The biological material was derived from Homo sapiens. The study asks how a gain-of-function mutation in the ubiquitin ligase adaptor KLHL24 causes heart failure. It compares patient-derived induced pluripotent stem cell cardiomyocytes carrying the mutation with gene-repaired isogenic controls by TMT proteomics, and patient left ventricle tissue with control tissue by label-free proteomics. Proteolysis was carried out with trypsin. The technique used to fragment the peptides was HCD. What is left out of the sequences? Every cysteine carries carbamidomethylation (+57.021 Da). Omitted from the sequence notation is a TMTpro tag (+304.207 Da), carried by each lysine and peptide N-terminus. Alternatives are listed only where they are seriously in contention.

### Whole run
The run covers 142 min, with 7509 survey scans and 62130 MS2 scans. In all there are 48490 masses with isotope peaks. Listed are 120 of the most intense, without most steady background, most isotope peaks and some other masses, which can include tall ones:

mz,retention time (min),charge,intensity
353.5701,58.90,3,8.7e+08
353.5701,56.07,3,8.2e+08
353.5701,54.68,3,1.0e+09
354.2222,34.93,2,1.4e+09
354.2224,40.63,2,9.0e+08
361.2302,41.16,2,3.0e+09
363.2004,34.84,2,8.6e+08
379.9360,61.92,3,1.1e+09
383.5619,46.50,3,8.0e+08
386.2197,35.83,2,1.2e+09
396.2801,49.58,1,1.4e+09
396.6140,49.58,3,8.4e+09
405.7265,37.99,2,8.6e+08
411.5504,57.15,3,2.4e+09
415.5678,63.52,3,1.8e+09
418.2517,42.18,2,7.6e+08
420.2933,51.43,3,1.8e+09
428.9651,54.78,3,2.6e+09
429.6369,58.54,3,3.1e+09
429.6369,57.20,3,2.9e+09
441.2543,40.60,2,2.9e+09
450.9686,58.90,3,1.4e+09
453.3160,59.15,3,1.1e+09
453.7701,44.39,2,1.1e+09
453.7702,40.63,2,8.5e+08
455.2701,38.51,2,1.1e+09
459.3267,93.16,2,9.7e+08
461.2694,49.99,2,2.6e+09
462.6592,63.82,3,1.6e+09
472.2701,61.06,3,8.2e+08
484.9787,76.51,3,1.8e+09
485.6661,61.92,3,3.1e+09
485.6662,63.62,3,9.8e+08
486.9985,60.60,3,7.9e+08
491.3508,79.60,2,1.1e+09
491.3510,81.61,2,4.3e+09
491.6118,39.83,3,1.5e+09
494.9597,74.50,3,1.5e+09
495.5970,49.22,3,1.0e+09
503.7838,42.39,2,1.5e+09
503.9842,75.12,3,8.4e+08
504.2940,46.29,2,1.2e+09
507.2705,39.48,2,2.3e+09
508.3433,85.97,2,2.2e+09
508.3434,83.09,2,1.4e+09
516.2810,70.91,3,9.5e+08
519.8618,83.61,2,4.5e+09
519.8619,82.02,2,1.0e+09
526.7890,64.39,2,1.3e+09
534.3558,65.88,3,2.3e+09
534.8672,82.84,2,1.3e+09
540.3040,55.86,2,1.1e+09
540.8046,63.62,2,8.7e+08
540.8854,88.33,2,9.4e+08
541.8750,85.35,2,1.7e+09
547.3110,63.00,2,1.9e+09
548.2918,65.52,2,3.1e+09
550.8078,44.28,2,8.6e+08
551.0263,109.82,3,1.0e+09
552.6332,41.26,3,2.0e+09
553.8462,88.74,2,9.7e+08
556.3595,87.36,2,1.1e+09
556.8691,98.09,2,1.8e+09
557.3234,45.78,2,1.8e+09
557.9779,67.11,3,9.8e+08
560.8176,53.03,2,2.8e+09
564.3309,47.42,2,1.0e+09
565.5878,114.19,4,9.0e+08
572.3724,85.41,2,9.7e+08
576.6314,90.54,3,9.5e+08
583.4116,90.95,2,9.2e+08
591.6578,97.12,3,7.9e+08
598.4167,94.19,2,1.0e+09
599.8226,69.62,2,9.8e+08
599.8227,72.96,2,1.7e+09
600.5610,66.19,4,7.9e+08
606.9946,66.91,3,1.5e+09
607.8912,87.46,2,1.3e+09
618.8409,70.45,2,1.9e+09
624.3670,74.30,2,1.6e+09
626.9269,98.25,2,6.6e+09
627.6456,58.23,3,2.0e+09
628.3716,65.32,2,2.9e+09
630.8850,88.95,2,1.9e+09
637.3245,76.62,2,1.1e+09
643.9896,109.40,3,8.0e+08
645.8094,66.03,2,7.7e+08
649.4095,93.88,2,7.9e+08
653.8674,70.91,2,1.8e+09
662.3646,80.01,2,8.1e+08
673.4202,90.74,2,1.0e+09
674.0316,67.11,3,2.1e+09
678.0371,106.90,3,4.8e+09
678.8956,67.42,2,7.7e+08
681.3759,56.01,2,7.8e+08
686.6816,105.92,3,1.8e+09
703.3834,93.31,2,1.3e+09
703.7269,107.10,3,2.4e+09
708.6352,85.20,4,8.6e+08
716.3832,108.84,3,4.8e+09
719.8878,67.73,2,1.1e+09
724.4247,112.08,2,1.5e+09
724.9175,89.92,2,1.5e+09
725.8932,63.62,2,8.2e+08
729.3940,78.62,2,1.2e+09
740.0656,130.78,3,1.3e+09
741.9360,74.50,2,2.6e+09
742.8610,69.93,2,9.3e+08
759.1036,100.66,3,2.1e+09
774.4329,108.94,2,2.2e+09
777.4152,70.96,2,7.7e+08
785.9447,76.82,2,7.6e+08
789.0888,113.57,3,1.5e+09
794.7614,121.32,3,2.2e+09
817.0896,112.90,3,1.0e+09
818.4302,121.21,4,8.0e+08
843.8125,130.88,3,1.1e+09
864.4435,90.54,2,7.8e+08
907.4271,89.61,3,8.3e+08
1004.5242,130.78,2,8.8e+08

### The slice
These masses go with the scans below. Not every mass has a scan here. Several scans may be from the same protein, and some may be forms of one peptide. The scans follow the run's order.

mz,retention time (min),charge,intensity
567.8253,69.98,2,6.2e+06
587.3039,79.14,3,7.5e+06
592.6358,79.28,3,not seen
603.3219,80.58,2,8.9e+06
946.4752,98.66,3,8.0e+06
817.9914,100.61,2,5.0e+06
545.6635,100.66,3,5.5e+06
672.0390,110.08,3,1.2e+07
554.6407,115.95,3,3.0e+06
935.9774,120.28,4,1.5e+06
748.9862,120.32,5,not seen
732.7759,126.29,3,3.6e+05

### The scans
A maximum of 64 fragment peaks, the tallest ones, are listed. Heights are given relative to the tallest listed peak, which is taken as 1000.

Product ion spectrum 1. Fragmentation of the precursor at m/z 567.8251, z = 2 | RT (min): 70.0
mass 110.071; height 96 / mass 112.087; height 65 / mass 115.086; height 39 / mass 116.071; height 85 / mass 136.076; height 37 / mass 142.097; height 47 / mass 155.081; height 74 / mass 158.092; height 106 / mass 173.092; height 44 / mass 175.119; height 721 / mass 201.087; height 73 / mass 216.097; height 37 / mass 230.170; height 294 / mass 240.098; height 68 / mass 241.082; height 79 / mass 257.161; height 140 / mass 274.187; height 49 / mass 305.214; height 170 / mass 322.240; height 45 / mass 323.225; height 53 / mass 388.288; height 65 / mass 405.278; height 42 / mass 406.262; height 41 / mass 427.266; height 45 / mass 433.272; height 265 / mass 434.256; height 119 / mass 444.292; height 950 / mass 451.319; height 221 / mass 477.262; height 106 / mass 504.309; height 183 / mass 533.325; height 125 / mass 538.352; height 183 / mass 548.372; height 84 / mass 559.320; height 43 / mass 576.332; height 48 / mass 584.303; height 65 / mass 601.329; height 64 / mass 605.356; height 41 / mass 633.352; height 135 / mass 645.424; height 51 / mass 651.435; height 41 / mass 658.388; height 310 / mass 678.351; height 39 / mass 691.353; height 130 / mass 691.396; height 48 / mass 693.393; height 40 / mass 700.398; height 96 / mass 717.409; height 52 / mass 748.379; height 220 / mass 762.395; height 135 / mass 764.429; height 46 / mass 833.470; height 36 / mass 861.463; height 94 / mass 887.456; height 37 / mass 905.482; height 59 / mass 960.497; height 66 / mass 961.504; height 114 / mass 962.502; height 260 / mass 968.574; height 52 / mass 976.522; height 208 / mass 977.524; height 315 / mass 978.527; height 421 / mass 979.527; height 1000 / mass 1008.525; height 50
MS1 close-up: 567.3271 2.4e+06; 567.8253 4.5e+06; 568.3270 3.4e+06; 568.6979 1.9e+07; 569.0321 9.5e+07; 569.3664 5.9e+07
Annotation: 112.09 imm R-17 | 158.09 y1-17 | 175.12 y1 | 257.16 y2-17 | 274.19 y2 | 305.21 whole tag | 427.27 y4-17 | 444.29 y4 | 477.26 b2 | 559.32 y5 | 576.33 b3 | 658.39 y6 | 691.35 b4 | 748.38 b5 | 833.47 a6 | 861.46 b6
Best hit: GDVDGLVR - very high, 99%

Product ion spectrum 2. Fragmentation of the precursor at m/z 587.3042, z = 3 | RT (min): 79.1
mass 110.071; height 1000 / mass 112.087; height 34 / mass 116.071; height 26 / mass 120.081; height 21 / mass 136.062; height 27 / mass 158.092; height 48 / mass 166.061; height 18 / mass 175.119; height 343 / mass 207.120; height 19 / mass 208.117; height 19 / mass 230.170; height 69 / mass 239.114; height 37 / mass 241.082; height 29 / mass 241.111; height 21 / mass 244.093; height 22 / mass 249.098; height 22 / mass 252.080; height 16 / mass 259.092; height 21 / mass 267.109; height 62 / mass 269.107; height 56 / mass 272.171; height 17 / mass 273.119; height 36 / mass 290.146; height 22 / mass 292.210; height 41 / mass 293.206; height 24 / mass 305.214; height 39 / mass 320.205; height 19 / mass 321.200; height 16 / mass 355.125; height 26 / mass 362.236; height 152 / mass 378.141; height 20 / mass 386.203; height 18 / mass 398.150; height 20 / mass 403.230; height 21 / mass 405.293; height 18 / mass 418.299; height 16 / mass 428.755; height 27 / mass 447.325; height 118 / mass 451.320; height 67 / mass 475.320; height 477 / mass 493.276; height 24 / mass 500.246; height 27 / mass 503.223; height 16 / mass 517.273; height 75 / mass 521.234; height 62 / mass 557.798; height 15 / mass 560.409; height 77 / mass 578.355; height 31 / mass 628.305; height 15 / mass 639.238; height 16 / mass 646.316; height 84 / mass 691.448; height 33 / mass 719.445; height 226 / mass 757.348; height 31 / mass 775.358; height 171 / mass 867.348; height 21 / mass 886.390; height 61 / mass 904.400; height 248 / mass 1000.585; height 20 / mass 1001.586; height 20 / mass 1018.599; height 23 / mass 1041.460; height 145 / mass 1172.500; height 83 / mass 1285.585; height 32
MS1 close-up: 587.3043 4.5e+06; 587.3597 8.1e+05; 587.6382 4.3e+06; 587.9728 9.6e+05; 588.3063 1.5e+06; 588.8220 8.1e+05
Annotation: 110.07 imm H | 112.09 imm R-17 | 158.09 y1-17 | 175.12 y1 | 239.11 HE-28 internal | 241.08 EE-18 internal | 241.11 MH-28 internal | 244.09 EN internal | 249.10 HE-18 internal | 259.09 EE internal | 267.11 HE internal | 269.11 MH internal | 273.12 y2-17 | 290.15 y2 | 305.21 whole tag | 362.24 b1 | 386.20 y3-17 | 398.15 MHE internal | 403.23 y3 | 428.76 b5(2+) | 447.33 a2 | 475.32 b2 | 493.28 b6(2+) | 500.25 y4-17 | 517.27 y4 | 521.23 y8(2+) | 557.80 b7(2+) | 560.41 a3 | 628.31 y5-18 | 646.32 y5 | 691.45 a4 | 719.45 b4 | 757.35 y6-18 | 775.36 y6 | 886.39 y7-18 | 904.40 y7 | 1041.46 y8 | 1172.50 y9 | 1285.59 y10
Best hit: GLIMHEEENLDR - very high, 99%

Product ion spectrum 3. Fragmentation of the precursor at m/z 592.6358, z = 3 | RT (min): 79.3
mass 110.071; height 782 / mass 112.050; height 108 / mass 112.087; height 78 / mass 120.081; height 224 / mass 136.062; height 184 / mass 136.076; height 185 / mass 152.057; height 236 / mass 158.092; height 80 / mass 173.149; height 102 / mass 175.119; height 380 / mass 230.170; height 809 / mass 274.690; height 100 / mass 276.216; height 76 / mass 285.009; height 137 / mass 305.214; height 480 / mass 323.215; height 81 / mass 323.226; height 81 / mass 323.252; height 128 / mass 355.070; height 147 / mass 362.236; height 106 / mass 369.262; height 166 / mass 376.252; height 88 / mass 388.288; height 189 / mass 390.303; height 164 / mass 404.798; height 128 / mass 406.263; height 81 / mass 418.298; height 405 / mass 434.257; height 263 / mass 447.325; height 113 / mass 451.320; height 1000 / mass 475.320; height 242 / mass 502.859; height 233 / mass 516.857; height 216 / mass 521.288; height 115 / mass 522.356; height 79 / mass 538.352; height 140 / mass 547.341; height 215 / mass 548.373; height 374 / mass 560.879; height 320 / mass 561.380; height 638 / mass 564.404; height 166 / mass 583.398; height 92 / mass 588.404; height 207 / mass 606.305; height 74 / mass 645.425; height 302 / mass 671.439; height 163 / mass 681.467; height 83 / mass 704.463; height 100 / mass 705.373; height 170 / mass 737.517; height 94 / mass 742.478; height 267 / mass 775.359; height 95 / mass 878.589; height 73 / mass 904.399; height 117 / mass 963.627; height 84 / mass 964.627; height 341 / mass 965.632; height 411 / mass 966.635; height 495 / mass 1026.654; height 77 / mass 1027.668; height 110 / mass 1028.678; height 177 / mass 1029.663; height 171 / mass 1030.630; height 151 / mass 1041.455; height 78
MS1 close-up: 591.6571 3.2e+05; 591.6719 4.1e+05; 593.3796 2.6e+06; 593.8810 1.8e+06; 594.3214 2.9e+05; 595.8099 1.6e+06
Relative to scan 2, the neutral mass is about 15.99 Da heavier. Recurring here: that scan's b1, b2, y1, y6, y7 and y8.
Annotation: 110.07 imm H | 112.09 imm R-17 | 158.09 y1-17 | 175.12 y1 | 305.21 whole tag | 362.24 b1 | 447.33 a2 | 475.32 b2 | 588.40 b3 | 671.44 b4-64 | 775.36 y6 | 904.40 y7 | 1041.46 y8
Best hit: GLIM(+15.99)HEEENLDR - very high, 99%

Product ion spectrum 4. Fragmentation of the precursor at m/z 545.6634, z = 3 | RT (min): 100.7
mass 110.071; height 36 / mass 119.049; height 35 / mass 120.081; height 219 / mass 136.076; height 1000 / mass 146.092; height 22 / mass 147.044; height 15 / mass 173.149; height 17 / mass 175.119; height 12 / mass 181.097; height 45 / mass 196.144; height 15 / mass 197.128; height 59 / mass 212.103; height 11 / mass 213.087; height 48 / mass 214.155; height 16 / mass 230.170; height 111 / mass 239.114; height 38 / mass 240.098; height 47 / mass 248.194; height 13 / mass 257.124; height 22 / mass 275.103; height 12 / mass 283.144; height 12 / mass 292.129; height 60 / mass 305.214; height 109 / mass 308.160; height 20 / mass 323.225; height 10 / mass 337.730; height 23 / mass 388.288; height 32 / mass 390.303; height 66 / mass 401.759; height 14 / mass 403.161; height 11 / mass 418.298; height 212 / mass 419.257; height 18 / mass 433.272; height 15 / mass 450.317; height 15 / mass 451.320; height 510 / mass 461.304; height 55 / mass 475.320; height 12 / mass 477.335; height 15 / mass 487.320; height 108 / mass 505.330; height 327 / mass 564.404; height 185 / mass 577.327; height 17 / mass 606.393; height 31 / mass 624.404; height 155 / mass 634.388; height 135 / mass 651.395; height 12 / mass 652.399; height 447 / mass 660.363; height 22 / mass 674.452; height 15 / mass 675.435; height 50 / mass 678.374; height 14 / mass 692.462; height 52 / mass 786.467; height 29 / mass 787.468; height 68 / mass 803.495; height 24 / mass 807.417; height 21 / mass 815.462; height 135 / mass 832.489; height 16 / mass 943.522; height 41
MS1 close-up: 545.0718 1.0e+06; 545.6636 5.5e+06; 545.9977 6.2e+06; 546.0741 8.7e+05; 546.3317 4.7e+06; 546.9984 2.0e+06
Annotation: 120.08 imm F | 136.08 imm Y | 257.12 QQ internal | 292.13 YQ internal | 305.21 whole tag | 390.30 a1 | 418.30 b1 | 451.32 y1 | 477.34 a2 | 487.32 b2-18 | 505.33 b2 | 564.40 y2 | 624.40 a3 | 634.39 b3-18 | 652.40 b3 | 674.45 y3-18 | 675.44 y3-17 | 692.46 y3 | 787.47 a4 | 803.50 y4-17 | 815.46 b4 | 943.52 b5
Best hit: ISFYQQIK - very high, 99%

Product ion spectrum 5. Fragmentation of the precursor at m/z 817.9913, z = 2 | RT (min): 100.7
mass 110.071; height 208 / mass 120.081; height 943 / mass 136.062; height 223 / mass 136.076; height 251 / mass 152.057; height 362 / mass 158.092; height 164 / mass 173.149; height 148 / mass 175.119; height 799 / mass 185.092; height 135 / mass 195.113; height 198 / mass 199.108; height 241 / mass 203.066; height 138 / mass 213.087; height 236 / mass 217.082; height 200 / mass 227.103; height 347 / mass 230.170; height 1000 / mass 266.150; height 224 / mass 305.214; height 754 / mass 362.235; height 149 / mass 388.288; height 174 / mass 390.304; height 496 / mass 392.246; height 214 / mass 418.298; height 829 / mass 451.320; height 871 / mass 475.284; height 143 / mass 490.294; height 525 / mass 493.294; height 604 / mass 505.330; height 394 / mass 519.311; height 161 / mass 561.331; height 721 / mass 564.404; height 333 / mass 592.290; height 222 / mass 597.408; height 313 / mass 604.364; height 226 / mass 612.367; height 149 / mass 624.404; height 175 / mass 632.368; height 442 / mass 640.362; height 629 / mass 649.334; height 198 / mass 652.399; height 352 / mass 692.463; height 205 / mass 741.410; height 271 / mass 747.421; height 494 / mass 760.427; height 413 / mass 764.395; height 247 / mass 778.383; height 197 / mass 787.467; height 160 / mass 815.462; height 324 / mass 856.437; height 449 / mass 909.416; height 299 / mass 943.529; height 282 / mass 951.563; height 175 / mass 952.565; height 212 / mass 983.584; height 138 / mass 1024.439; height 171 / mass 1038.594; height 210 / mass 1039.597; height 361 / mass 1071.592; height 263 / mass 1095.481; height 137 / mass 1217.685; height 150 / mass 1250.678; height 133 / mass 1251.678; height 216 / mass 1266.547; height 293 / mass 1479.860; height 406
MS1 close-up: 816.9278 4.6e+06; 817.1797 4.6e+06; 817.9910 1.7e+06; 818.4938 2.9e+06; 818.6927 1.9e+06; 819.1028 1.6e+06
Same neutral mass as scan 4, in a different charge state and at about the same time. Recurring here: that scan's b1, b2, b3, b4, b5, y1, y2 and y3.
Annotation: 120.08 imm F | 136.08 imm Y | 305.21 whole tag | 390.30 a1 | 418.30 b1 | 451.32 y1 | 505.33 b2 | 564.40 y2 | 624.40 a3 | 652.40 b3 | 692.46 y3 | 787.47 a4 | 815.46 b4 | 943.53 b5 | 983.58 y5 | 1217.69 y7
Best hit: ISFYQQIK - very high, 99%
Likely interfering peptide: GQAAQPEPSTGFTATPPAPDSPQEPLVLR [z=4] - 175.12 y1 | 490.29 b2 | 561.33 b3 | 597.41 y5 | 632.37 b4 | 760.43 b5 | 951.56 y8 | 1038.59 y9 | 1250.68 y11

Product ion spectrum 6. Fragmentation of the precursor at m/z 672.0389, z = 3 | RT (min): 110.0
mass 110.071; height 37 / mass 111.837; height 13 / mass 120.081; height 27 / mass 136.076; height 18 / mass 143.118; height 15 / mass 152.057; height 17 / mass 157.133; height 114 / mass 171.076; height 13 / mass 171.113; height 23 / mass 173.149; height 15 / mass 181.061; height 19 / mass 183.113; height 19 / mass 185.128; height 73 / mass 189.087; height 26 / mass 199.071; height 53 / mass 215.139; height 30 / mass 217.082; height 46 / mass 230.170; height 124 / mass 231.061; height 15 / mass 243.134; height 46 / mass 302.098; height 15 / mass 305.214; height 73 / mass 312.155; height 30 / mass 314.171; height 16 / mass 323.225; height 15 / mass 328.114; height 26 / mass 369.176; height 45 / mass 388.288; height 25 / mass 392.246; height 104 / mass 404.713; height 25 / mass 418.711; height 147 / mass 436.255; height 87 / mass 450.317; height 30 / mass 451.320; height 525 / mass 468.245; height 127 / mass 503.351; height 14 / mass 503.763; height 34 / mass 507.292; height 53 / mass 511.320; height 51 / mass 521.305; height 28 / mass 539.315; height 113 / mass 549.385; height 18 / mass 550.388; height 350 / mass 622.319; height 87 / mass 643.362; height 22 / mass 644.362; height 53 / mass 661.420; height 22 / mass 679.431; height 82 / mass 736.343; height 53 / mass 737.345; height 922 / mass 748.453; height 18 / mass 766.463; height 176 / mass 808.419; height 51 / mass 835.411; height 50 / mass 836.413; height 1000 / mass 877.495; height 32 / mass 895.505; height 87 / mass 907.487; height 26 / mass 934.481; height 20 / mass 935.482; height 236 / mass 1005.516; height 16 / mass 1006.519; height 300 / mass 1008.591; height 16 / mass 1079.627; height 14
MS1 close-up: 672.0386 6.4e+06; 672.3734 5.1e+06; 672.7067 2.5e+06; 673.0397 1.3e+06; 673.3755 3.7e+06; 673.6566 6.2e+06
Annotation: 143.12 VA-28 internal | 157.13 AI-28 internal | 171.11 VA internal | 185.13 AI internal | 189.09 ES-28 internal | 199.07 ES-18 internal | 215.14 IE-28 internal | 217.08 ES internal | 231.06 DD internal | 243.13 IE internal | 302.10 ADD internal | 305.21 whole tag | 314.17 DVV internal | 436.26 b1 | 451.32 y1 | 507.29 b2 | 550.39 y2 | 622.32 b3 | 661.42 y3-18 | 679.43 y3 | 737.35 b4 | 748.45 y4-18 | 766.46 y4 | 808.42 a5 | 836.41 b5 | 877.50 y5-18 | 895.51 y5 | 907.49 a6 | 935.48 b6 | 1006.52 b7 | 1008.59 y6 | 1079.63 y7
Best hit: MADDVVAIESEVK - very high, 99%

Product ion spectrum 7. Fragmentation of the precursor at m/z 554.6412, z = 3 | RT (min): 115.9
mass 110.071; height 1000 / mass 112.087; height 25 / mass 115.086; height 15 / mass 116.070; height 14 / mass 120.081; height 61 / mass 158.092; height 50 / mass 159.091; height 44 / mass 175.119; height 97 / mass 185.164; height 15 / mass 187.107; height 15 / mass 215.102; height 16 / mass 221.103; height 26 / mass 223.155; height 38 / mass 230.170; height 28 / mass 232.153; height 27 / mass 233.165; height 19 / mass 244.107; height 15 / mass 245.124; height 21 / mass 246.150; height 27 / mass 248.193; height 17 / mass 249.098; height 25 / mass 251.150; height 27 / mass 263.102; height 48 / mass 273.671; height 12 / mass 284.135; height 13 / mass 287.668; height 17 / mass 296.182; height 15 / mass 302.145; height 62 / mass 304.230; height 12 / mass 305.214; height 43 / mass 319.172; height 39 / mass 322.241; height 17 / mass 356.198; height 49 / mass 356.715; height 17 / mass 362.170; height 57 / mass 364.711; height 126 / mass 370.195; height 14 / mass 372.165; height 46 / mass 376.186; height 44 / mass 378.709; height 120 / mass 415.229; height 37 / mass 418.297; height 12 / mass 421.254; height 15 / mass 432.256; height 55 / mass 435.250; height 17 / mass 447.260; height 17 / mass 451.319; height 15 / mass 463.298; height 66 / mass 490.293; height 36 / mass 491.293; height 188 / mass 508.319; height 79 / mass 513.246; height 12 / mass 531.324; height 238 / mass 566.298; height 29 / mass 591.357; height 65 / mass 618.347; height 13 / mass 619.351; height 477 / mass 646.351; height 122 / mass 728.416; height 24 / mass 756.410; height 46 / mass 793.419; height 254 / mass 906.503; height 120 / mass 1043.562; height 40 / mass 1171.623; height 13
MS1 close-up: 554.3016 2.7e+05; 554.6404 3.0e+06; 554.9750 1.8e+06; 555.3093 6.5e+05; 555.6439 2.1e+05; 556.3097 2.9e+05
Annotation: 110.07 imm H | 112.09 imm R-17 | 120.08 imm F | 158.09 y1-17 | 159.09 imm W | 175.12 y1 | 187.11 DV-28 internal | 215.10 DV internal | 223.16 HL-28 internal | 245.12 y2-17 | 251.15 HL internal | 263.10 FD internal | 302.15 y3-17 | 305.21 whole tag | 319.17 y3 | 362.17 FDV internal | 370.20 b3-17(2+) | 376.19 LFD internal | 378.71 b3(2+) | 415.23 y4-17 | 432.26 y4 | 435.25 b4(2+) | 463.30 a1 | 491.29 b1 | 513.25 HLFD internal | 531.32 y5 | 566.30 b6(2+) | 591.36 a2 | 619.35 b2 | 646.35 y6 | 728.42 a3 | 756.41 b3 | 793.42 y7 | 906.50 y8 | 1043.56 y9 | 1171.62 y10
Best hit: WQHLFDVIGSR - very high, 99%

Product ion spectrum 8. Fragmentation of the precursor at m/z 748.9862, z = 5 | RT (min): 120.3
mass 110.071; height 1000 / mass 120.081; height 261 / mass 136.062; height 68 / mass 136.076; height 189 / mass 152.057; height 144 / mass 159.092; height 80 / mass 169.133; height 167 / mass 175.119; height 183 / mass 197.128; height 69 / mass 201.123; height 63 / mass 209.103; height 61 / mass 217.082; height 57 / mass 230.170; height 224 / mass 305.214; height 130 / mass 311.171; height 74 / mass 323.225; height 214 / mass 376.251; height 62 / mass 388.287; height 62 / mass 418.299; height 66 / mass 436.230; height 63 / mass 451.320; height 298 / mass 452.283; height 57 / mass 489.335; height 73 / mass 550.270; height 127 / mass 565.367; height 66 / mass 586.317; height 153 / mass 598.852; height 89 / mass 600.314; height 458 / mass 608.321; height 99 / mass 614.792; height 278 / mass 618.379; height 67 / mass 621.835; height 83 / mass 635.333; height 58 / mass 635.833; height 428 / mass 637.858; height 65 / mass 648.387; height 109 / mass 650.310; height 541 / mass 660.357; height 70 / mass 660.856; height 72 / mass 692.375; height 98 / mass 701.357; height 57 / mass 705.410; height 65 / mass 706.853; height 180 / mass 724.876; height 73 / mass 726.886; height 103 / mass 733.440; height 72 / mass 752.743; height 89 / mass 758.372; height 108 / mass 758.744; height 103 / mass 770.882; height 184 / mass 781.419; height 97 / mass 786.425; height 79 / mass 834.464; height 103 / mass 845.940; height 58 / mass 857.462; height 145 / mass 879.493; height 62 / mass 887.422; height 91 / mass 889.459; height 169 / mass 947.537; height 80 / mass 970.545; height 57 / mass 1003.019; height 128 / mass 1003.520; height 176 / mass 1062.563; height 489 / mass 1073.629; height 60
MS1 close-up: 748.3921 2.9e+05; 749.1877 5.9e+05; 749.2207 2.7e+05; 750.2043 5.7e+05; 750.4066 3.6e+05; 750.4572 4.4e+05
Annotation: 110.07 imm H | 120.08 imm F | 175.12 y1 | 305.21 whole tag | 311.17 PVN internal | 550.27 b7(2+) | 608.32 b3 | 614.79 b8(2+) | 650.31 b9(2+) | 660.36 y11(2+) | 660.86 y11(2+) M+1 | 706.85 b10(2+) | 724.88 y12(2+) | 770.88 b11(2+) | 781.42 y13(2+) | 845.94 y14(2+) | 889.46 y15(2+) | 1003.02 y17(2+) | 1003.52 y17(2+) M+1
Best hit: SSEPEHQEALQPVNLSELESIVTERPQFSR - high, 90%

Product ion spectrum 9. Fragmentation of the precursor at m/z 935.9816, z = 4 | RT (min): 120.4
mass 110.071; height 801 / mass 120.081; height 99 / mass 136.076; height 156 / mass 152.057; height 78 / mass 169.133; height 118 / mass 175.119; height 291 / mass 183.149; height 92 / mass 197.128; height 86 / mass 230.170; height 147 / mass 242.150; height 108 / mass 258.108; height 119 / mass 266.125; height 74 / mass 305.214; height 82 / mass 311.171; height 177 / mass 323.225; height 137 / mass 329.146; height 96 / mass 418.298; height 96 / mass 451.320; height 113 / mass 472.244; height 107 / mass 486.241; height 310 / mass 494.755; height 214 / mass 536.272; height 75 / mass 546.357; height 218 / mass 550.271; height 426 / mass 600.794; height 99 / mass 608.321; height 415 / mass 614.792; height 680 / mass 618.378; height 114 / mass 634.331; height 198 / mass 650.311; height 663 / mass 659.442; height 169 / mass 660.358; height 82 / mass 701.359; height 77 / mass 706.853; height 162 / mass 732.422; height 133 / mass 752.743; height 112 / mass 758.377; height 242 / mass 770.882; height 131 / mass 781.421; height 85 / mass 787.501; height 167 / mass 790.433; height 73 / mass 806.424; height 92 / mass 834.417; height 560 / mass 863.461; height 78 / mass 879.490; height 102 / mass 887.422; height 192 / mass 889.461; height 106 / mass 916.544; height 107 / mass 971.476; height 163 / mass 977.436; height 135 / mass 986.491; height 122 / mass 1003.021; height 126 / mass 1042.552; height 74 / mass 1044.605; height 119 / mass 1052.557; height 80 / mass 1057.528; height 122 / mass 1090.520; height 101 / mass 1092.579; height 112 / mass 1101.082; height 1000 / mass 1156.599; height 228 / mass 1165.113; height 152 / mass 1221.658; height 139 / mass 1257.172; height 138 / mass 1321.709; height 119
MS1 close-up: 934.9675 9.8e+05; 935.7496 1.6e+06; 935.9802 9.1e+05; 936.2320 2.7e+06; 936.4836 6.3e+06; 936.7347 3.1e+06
Same neutral mass as scan 8, at another charge and at about the same time. The peaks in common include that scan's b9(2+), b10(2+), b11(2+), y1, y11(2+), y13(2+), y15(2+) and y17(2+).
Annotation: 110.07 imm H | 120.08 imm F | 169.13 PV-28 internal | 175.12 y1 | 197.13 PV internal | 242.15 LQ internal | 258.11 QE internal | 266.13 HQ internal | 305.21 whole tag | 311.17 PVN internal | 329.15 QEA internal | 486.24 b6(2+) | 550.27 b7(2+) | 608.32 b3 | 614.79 b8(2+) | 634.33 y5 | 650.31 b9(2+) | 660.36 y11(2+) | 706.85 b10(2+) | 770.88 b11(2+) | 781.42 y13(2+) | 790.43 y6 | 806.42 a5 | 834.42 b5 | 889.46 y15(2+) | 971.48 b6 | 1003.02 y17(2+) | 1052.56 y18(2+) | 1101.08 y19(2+) | 1156.60 y20-17(2+) | 1165.11 y20(2+) | 1221.66 y21(2+) | 1257.17 y22(2+)
Best hit: SSEPEHQEALQPVNLSELESIVTERPQFSR - very high, 99%

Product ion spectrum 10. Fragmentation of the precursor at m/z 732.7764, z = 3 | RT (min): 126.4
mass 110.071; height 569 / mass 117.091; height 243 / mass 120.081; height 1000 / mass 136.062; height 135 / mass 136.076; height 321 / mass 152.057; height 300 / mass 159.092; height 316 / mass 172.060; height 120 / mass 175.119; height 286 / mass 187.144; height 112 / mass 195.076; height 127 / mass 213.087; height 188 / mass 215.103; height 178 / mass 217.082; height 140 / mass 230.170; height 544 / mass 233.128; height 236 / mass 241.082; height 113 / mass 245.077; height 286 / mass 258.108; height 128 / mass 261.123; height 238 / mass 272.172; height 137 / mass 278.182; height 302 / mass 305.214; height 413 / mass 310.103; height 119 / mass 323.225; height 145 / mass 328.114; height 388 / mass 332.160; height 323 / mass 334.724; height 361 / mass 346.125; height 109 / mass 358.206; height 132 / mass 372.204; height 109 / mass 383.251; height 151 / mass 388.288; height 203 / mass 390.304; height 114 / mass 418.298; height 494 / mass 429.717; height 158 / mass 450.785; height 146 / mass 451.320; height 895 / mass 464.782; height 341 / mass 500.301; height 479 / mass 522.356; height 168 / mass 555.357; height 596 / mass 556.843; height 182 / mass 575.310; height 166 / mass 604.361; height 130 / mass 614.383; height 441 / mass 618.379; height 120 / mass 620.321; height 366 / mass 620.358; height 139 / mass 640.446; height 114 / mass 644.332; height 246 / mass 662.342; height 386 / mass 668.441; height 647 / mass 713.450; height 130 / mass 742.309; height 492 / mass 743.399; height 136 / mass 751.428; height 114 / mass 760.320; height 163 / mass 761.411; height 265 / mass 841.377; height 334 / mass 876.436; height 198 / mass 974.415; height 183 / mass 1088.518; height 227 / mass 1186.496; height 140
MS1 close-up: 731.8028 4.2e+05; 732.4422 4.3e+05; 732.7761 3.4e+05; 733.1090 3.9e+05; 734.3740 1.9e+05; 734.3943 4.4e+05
Annotation: 110.07 imm H | 136.08 imm Y | 278.18 b2(2+) | 305.21 whole tag | 332.16 PYA internal | 334.72 b3(2+) | 383.25 b4(2+) | 390.30 a1 | 418.30 b1 | 451.32 y1 | 464.78 b5(2+) | 500.30 b6(2+) | 555.36 b2 | 556.84 b7(2+) | 614.38 y2 | 640.45 a3 | 668.44 b3 | 713.45 y3
Best hit: LHLPYALLQEVYK via the M+1 peak - very high, 99%

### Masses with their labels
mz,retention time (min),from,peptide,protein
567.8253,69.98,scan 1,GDVDGLVR,SYNE2
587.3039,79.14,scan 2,GLIMHEEENLDR,SYNE2
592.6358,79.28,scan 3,GLIM(+15.99)HEEENLDR,SYNE2
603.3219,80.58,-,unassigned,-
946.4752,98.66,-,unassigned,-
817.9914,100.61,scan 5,ISFYQQIK,SYNE2
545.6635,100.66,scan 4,ISFYQQIK,SYNE2
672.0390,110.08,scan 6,MADDVVAIESEVK,SYNE2
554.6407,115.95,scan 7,WQHLFDVIGSR,SYNE2
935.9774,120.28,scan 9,SSEPEHQEALQPVNLSELESIVTERPQFSR,SYNE2
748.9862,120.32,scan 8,SSEPEHQEALQPVNLSELESIVTERPQFSR,SYNE2
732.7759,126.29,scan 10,LHLPYALLQEVYK via the M+1 peak,SYNE2

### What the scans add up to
- Scans 1, 2, 3, 4, 5, 6, 7, 8, 9 and 10: 7 peptides of Nesprin-2 (SYNE2, Q8WXH0). These scans cover residues 3888-3900, 4349-4378, 4699-4711, 4878-4885, 5511-5522, 5693-5700 and 6003-6013 of its 6885 residues.